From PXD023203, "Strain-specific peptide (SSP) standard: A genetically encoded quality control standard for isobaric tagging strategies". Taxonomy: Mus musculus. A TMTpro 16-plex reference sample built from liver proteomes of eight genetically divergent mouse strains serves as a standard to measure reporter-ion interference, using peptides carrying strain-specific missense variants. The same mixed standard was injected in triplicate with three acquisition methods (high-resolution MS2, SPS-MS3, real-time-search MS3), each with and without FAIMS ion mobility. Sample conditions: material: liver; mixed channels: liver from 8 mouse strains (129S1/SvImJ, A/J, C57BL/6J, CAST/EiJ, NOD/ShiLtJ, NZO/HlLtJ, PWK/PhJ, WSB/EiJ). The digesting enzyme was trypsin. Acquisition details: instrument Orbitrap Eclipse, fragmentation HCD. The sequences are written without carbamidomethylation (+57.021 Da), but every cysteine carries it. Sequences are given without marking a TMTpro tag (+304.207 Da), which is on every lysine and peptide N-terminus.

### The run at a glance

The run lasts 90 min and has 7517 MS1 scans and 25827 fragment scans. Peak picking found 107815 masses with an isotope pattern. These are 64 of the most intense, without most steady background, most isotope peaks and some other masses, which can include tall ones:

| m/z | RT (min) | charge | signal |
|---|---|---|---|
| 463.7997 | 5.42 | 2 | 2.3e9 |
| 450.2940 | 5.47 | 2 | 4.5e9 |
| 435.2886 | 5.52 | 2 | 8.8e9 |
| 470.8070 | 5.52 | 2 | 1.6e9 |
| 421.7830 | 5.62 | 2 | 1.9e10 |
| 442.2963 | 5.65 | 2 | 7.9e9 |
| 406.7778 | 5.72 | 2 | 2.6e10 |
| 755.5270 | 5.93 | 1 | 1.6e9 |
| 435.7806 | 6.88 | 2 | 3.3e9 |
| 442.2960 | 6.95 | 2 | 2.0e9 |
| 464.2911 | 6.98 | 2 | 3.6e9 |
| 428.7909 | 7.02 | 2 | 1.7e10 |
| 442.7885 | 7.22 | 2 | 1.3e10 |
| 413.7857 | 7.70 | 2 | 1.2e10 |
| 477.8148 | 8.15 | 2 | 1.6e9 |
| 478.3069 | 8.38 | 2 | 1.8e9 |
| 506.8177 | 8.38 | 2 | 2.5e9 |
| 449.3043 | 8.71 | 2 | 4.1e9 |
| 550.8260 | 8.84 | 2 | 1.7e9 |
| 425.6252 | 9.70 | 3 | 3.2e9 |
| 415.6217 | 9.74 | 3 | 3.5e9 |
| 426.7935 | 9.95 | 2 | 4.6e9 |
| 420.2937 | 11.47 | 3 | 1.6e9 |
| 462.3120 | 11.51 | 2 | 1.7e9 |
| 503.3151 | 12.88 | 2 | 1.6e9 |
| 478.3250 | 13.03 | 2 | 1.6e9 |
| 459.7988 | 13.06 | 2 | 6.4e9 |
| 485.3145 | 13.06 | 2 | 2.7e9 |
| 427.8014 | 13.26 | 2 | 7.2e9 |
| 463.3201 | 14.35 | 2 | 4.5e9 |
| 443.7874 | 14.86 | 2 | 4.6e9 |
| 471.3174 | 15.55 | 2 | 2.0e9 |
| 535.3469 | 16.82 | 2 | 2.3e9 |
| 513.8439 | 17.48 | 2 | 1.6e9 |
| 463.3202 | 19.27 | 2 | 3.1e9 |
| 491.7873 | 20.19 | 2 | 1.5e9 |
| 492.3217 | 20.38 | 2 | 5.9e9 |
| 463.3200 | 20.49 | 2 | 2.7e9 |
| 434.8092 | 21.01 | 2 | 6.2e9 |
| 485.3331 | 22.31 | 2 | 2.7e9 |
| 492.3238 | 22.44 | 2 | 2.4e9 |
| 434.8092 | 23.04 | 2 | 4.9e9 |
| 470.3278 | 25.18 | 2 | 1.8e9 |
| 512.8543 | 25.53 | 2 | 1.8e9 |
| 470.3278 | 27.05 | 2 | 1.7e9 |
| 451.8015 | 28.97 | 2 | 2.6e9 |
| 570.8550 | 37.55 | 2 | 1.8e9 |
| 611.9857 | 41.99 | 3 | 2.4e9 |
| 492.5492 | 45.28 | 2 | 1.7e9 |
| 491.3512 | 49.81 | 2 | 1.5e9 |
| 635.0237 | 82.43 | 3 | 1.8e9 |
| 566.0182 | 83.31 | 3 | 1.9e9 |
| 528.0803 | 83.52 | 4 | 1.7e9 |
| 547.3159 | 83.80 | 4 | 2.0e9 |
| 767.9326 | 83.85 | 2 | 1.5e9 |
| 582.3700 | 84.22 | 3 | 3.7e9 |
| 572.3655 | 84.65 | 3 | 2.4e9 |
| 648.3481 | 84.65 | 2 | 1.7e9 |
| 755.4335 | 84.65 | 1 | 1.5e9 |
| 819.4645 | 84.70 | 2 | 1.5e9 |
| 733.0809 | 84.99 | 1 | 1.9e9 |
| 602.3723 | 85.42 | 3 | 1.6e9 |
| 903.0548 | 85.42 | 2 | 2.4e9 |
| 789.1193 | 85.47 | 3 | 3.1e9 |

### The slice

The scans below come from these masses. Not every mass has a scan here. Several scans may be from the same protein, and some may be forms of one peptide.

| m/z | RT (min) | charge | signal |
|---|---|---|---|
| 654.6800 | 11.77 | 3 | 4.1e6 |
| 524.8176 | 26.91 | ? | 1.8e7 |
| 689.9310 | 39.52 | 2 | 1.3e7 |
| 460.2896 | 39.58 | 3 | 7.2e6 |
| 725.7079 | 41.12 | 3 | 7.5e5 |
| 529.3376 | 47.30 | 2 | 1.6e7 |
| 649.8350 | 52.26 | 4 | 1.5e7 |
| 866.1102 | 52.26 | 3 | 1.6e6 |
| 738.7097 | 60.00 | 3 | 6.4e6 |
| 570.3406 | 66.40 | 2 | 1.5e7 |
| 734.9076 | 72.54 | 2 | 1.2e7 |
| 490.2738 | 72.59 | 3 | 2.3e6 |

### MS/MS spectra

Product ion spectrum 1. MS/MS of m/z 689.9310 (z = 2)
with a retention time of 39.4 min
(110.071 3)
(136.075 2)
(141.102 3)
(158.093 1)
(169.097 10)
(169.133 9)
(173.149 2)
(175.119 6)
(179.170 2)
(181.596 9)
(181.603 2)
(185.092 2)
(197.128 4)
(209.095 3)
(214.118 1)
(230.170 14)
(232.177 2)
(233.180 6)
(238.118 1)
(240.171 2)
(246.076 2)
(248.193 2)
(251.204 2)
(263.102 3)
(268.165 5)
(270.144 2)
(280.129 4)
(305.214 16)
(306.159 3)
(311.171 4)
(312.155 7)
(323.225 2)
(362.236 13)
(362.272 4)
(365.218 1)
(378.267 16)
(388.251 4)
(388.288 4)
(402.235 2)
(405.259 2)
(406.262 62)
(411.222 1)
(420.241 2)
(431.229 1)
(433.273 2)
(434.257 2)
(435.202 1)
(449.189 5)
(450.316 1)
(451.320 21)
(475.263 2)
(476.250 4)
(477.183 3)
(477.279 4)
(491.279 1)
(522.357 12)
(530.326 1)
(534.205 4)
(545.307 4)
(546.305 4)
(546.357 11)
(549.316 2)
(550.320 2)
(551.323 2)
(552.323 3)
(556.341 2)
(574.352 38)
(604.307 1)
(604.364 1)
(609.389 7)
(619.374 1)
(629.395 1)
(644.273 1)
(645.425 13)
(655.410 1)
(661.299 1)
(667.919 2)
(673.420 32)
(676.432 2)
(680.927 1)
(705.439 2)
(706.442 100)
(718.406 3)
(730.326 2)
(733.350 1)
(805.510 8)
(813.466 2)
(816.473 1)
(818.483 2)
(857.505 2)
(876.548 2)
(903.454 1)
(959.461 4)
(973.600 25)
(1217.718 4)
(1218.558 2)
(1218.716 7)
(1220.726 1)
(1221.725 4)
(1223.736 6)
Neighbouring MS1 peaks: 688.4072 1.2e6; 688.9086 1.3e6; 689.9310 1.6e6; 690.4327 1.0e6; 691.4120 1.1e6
Rank 1: TPAVPSAK
Chance of being right: 99%
Runners-up: -
Ions assigned: internal PA-CO at 141.102; internal PA at 169.097; internal VP-CO at 169.133; internal PS at 185.092; internal VP at 197.128; internal PAV at 268.165; tag ion at 305.214; internal PAVP at 365.218; a1 at 378.267; b1 at 406.262; y1 at 451.320; y2 at 522.357; a3 at 546.357; b3-H2O at 556.341; b3 at 574.352; y3 at 609.389; a4 at 645.425; b4-H2O at 655.410; b4 at 673.420; parent-H2O²⁺ at 680.927; y4 at 706.442; y5 at 805.510; b6 at 857.505; y6 at 876.548; y7 at 973.600

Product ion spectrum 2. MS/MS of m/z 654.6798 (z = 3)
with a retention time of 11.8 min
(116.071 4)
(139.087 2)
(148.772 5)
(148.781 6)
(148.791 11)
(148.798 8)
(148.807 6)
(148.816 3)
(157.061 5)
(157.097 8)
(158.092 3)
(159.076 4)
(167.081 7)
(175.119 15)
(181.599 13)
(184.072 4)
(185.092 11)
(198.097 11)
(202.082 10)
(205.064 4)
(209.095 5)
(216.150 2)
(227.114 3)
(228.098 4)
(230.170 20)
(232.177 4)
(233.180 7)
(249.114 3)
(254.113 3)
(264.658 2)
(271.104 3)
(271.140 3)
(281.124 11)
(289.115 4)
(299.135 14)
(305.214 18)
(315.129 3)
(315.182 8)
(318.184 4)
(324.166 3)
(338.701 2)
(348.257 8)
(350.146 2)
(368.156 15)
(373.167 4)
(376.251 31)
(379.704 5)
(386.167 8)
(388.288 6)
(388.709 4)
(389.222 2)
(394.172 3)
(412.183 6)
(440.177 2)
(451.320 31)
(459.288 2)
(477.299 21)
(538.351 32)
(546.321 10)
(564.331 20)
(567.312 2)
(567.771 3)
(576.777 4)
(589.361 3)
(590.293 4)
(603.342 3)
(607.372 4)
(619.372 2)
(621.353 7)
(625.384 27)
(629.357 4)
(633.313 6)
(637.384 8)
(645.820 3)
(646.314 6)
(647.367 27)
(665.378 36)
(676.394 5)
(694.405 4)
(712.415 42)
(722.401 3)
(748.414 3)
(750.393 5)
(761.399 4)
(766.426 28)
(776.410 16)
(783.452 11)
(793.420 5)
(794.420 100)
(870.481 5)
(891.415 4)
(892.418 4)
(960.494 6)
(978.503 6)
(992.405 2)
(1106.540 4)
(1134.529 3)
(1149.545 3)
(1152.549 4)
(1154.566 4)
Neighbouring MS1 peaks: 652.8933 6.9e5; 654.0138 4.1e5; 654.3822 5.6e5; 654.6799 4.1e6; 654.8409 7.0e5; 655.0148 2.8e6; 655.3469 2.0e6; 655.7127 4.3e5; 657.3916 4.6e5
Rank 1: ATSTEPSNSASSSK
Chance of being right: 99%
Runners-up: -
Ions assigned: internal PS-CO at 157.097; internal SA at 159.076; internal PS-H2O at 167.081; internal SN-H2O at 184.072; internal PS at 185.092; internal SN at 202.082; internal SNS-H2O at 271.104; internal PSN-H2O at 281.124; internal SNS at 289.115; internal PSN at 299.135; tag ion at 305.214; a1 at 348.257; b1 at 376.251; internal PSNS at 386.167; y1 at 451.320; b2-H2O at 459.288; b2 at 477.299; y2 at 538.351; b3-H2O at 546.321; b3 at 564.331; y3-H2O at 607.372; y3 at 625.384; a4 at 637.384; b4-H2O at 647.367; b4 at 665.378; y4-H2O at 694.405; y4 at 712.415; y5-NH3 at 766.426; b5-H2O at 776.410; y5 at 783.452; b5 at 794.420; y6 at 870.481; b7-H2O at 960.494; b7 at 978.503

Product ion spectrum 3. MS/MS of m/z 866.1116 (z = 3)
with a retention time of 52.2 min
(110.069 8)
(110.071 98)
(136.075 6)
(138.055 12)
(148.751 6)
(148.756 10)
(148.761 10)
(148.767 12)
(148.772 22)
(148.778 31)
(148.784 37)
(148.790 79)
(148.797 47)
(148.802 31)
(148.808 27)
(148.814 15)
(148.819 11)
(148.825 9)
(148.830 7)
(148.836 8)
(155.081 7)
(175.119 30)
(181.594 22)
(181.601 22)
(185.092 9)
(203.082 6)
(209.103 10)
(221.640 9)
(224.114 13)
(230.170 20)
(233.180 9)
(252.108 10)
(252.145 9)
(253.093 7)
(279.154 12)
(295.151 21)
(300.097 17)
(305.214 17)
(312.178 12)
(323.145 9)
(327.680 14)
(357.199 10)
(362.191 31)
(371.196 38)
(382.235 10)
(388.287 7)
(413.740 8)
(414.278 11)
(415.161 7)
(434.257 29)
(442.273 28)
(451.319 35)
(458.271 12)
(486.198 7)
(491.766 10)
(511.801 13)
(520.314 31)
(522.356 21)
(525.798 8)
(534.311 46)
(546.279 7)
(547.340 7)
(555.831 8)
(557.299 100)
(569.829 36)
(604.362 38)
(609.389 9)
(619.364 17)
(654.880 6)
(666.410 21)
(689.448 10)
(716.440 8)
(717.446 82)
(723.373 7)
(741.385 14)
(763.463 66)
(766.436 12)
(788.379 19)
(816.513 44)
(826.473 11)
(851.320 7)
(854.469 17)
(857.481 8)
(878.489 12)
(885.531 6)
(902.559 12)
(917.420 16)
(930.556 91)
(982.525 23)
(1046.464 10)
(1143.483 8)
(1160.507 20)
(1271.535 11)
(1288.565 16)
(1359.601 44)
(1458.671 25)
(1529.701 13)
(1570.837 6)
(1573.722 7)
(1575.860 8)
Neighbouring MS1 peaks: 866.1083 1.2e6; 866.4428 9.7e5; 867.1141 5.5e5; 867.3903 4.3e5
Rank 1: ELGLVNHAVAQNEEGNAAYHR
Chance of being right: 99%
Runners-up: -
Ions assigned: immonium H at 110.071; immonium Y at 136.075; y1 at 175.119; y2-NH3 at 295.151; tag ion at 305.214; y2 at 312.178; internal NHA at 323.145; b1 at 434.257; b7-NH3²⁺ at 525.798; b7²⁺ at 534.311; y4 at 546.279; b2 at 547.340; b8²⁺ at 569.829; b3 at 604.362; b9²⁺ at 619.364; b10²⁺ at 654.880; a4 at 689.448; b4 at 717.446; y7 at 788.379; b5 at 816.513; a6 at 902.559; y8 at 917.420; b6 at 930.556; y9 at 1046.464; y10-NH3 at 1143.483; y10 at 1160.507; y11-NH3 at 1271.535; y11 at 1288.565; y12 at 1359.601; y13 at 1458.671; y14 at 1529.701

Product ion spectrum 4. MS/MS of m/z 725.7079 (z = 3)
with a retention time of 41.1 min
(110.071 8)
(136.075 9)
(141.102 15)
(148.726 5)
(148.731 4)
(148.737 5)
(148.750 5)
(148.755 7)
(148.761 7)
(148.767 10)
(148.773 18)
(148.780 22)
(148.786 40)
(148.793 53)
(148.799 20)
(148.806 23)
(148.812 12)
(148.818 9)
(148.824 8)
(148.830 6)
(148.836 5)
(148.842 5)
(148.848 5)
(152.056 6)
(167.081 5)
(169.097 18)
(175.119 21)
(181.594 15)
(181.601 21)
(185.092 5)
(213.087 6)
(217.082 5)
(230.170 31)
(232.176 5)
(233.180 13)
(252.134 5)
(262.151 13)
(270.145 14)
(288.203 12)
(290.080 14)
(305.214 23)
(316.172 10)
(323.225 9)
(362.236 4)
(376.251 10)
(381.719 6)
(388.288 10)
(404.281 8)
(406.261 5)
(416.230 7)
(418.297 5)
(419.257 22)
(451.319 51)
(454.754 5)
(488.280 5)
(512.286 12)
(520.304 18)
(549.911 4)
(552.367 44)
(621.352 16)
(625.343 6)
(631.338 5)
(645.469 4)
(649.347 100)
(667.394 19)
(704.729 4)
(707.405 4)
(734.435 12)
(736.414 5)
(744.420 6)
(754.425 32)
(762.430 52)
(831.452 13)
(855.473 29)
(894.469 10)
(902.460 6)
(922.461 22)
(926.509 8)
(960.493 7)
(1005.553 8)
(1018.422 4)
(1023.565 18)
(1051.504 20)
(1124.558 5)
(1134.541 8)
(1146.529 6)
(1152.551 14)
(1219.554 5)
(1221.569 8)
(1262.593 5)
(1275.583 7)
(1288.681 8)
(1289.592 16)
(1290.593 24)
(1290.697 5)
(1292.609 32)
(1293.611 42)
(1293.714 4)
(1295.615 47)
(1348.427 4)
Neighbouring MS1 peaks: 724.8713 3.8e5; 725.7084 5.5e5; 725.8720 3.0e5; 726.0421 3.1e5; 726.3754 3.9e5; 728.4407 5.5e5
Rank 1: NTELCETPATSDTK
Chance of being right: 99%
Runners-up: -
Ions assigned: internal TPA-H2O at 252.134; internal TPA at 270.145; tag ion at 305.214; b1 at 419.257; y1 at 451.319; y6-H2O²⁺ at 454.754; y7²⁺ at 512.286; b2 at 520.304; y2 at 552.367; a3 at 621.352; b3-H2O at 631.338; b3 at 649.347; y3 at 667.394; a4 at 734.435; y4-H2O at 736.414; b4-H2O at 744.420; y4 at 754.425; b4 at 762.430; y5 at 855.473; a5 at 894.469; b5 at 922.461; y6 at 926.509; y7-H2O at 1005.553; y7 at 1023.565; b6 at 1051.504; a7 at 1124.558; b7-H2O at 1134.541; b7 at 1152.551

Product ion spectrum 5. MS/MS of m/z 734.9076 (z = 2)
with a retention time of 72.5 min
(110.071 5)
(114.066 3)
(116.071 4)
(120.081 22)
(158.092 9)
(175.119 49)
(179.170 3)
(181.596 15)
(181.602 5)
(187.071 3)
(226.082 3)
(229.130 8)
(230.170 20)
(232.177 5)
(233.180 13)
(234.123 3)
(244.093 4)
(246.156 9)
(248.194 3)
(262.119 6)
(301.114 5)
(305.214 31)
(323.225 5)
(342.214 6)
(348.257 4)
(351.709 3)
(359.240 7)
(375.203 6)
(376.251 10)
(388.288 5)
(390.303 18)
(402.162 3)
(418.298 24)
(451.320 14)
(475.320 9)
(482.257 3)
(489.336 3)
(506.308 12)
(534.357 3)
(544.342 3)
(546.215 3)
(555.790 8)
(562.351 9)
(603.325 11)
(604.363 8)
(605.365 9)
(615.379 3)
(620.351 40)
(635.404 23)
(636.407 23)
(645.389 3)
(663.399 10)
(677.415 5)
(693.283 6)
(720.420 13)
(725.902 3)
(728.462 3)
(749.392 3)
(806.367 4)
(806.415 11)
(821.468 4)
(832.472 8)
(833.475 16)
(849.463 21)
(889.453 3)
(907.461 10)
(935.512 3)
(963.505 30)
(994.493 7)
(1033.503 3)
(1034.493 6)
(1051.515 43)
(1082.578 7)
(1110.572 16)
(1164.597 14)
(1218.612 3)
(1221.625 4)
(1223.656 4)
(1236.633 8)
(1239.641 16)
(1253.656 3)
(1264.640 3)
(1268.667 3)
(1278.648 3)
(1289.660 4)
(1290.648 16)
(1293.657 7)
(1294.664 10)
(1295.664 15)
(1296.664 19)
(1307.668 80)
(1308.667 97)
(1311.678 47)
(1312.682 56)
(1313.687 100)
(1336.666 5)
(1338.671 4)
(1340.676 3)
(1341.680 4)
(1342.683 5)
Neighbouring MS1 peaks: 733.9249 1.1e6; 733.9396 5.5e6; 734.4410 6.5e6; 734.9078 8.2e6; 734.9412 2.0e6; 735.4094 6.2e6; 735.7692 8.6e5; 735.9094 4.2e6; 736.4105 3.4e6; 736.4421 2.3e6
Rank 1: LGSTGENFLAR
Chance of being right: 99%
Runners-up: -
Ions assigned: immonium F at 120.081; y1-NH3 at 158.092; y1 at 175.119; y2-NH3 at 229.130; y2 at 246.156; internal GEN at 301.114; tag ion at 305.214; y3-NH3 at 342.214; y3 at 359.240; y6²⁺ at 375.203; a1 at 390.303; internal TGEN at 402.162; b1 at 418.298; b2 at 475.320; y4 at 506.308; a3 at 534.357; b3-H2O at 544.342; b3 at 562.351; y5-NH3 at 603.325; y5 at 620.351; a4 at 635.404; b4-H2O at 645.389; b4 at 663.399; b5 at 720.420; parent-H2O²⁺ at 725.902; y6 at 749.392; y7 at 806.415; a6 at 821.468; b6 at 849.463; y8-H2O at 889.453; y8 at 907.461; a7 at 935.512; b7 at 963.505; y9 at 994.493; y10-H2O at 1033.503; y10-NH3 at 1034.493; y10 at 1051.515; a8 at 1082.578; b8 at 1110.572; b9 at 1223.656

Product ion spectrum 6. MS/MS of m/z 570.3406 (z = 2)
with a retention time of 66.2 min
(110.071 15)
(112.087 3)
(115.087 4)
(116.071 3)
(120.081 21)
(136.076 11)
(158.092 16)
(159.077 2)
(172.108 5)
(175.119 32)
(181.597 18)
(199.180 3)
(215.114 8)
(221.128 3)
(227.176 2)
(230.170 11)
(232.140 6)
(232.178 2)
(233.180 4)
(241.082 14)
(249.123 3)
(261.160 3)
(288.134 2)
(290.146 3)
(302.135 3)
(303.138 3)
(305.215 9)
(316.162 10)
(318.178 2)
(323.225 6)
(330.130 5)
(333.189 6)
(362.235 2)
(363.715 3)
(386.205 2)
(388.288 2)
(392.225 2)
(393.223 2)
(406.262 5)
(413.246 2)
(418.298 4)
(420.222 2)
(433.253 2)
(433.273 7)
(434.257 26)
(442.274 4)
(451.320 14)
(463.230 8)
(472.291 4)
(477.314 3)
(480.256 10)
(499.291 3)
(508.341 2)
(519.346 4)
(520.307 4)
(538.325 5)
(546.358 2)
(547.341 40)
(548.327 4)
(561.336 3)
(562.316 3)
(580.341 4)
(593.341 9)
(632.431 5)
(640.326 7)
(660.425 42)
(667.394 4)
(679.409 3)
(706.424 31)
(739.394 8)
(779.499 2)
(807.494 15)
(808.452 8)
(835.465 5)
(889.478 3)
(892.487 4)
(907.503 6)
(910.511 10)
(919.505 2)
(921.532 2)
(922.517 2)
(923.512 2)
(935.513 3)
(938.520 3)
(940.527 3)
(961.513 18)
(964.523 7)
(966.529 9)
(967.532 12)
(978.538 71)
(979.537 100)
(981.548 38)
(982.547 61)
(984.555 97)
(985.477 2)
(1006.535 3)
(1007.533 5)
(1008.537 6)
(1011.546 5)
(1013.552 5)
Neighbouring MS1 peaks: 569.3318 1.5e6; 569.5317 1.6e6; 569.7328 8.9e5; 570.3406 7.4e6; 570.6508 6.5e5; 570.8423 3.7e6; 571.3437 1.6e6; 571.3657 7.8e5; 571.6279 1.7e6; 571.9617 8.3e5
Rank 1: ELIFTGR
Chance of being right: 99%
Runners-up: -
Ions assigned: immonium R-NH3 at 112.087; immonium F at 120.081; y1-NH3 at 158.092; y1 at 175.119; y2-NH3 at 215.114; y2 at 232.140; tag ion at 305.215; y3-NH3 at 316.162; y3 at 333.189; a1 at 406.262; b1 at 434.257; y4-NH3 at 463.230; y4 at 480.256; a2 at 519.346; b2 at 547.341; parent-H2O²⁺ at 561.336; y5 at 593.341; a3 at 632.431; b3 at 660.425; y6 at 706.424; a4 at 779.499; b4 at 807.494

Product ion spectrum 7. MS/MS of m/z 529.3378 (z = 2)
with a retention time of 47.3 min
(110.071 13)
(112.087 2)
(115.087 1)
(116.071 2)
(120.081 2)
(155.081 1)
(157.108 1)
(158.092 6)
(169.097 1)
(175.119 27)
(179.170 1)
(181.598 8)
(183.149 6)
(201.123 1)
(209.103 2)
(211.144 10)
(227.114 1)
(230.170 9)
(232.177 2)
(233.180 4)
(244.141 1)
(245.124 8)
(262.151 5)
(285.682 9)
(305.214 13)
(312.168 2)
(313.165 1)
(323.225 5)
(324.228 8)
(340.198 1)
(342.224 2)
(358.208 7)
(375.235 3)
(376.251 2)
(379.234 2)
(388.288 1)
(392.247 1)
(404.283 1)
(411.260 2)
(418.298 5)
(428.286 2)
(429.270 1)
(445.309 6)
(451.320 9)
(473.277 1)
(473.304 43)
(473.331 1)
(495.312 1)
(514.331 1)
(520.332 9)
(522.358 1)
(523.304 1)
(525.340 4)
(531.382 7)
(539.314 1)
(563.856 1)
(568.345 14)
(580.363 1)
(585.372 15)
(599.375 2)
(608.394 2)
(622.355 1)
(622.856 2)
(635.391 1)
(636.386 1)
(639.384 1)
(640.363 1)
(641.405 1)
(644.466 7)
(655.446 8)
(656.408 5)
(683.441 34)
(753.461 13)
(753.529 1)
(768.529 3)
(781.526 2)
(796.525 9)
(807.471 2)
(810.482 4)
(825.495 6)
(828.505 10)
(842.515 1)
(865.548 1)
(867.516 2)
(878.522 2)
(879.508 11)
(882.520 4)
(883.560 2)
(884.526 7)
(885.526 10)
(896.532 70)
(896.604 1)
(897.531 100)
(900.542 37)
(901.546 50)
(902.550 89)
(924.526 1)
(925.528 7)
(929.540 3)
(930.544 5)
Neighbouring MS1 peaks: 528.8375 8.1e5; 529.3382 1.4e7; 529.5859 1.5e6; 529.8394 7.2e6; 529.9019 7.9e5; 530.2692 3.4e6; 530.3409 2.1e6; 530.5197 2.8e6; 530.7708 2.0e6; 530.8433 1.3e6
Rank 1: PAPLLSR
Chance of being right: 98%
Runners-up: -
Ions assigned: immonium R-NH3 at 112.087; y1-H2O at 157.108; y1-NH3 at 158.092; y1 at 175.119; y2-H2O at 244.141; y2-NH3 at 245.124; y2 at 262.151; tag ion at 305.214; internal PLL at 324.228; y3-NH3 at 358.208; y3 at 375.235; internal PLLS at 411.260; a2 at 445.309; b2 at 473.304; parent-H2O²⁺ at 520.332; y5-NH3 at 568.345; y5 at 585.372; y6-NH3 at 639.384; a4 at 655.446; y6 at 656.408; b4 at 683.441; a5 at 768.529; b5 at 796.525; b6-H2O at 865.548; b6 at 883.560

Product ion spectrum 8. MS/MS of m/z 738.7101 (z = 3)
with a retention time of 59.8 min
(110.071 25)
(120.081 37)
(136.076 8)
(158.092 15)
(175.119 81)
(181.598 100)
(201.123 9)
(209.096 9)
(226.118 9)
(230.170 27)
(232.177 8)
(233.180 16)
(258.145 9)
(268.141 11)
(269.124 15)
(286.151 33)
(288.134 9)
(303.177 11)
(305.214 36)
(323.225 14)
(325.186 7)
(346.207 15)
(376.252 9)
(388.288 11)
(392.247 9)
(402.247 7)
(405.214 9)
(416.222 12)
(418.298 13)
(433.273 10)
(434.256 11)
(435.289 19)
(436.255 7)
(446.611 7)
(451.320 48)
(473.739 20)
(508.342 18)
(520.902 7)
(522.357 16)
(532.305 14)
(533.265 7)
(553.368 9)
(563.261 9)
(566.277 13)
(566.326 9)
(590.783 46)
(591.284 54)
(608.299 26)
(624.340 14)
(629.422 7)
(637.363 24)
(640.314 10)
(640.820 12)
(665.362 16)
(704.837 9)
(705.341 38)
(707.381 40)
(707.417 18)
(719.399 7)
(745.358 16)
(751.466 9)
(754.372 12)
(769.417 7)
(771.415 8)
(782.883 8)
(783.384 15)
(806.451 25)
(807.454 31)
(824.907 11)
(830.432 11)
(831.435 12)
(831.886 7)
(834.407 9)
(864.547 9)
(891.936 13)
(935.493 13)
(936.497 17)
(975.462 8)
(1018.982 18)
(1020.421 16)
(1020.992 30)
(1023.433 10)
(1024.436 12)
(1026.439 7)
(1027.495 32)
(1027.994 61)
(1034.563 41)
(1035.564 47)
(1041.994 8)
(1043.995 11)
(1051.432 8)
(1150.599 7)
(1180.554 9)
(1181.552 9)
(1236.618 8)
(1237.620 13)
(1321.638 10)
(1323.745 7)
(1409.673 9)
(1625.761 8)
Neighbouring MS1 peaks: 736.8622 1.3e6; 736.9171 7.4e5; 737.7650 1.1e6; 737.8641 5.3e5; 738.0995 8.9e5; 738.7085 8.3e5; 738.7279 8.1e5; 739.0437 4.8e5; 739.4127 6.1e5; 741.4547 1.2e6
Rank 1: EREQMSDVEVGTFVQR
Chance of being right: 99%
Runners-up: -
Ions assigned: immonium F at 120.081; y1-NH3 at 158.092; y1 at 175.119; internal VGT at 258.145; y2-NH3 at 286.151; y2 at 303.177; tag ion at 305.214; y3 at 402.247; internal VGTF at 405.214; b1 at 434.256; b6²⁺ at 533.265; b7²⁺ at 590.783; b7²⁺+i at 591.284; b8²⁺ at 640.314; b8²⁺+i at 640.820; b9²⁺ at 704.837; y6 at 707.381; b3 at 719.399; b10²⁺ at 754.372; b11²⁺ at 782.883; b11²⁺+i at 783.384; y7 at 806.451; b4-NH3 at 830.432; y8 at 935.493; y9 at 1034.563; y9+i at 1035.564; b7 at 1180.554; b7+i at 1181.552; y11 at 1236.618

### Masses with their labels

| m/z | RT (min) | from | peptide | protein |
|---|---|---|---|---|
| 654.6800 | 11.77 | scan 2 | ATSTEPSNSASSSK | Ubxn4 |
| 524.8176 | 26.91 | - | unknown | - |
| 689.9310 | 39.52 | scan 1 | TPAVPSAK | Amacr |
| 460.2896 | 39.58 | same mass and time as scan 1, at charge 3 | TPAVPSAK | Amacr |
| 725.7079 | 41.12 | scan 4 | NTELCETPATSDTK | Ubxn4 |
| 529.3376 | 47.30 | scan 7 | PAPLLSR | Amacr (or a close relative) |
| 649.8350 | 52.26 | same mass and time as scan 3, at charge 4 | ELGLVNHAVAQNEEGNAAYHR | Echdc2 |
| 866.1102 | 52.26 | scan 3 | ELGLVNHAVAQNEEGNAAYHR | Echdc2 |
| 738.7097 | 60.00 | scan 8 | EREQMSDVEVGTFVQR | Echdc2 |
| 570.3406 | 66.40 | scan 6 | ELIFTGR | Echdc2 |
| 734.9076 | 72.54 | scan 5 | LGSTGENFLAR | Amacr |
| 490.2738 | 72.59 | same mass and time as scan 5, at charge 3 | LGSTGENFLAR | Amacr |

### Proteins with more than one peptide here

- Scans 1, 5 and 7: 3 peptides of Alpha-methylacyl-CoA racemase (Amacr, O09174). These scans cover residues 37-47 and 326-340 of its 381 residues. 1 of the peptides could also come from a close relative.
- Scans 2 and 4: 2 peptides of UBX domain-containing protein 4 (Ubxn4, A0A0R4J078). These scans cover residues 150-163 and 444-457 of its 506 residues.
- Scans 3, 6 and 8: 3 peptides of Enoyl-CoA hydratase domain-containing protein 2, mitochondrial (Echdc2, Q3TLP5). These scans cover residues 102-117, 192-198 and 207-227 of its 296 residues.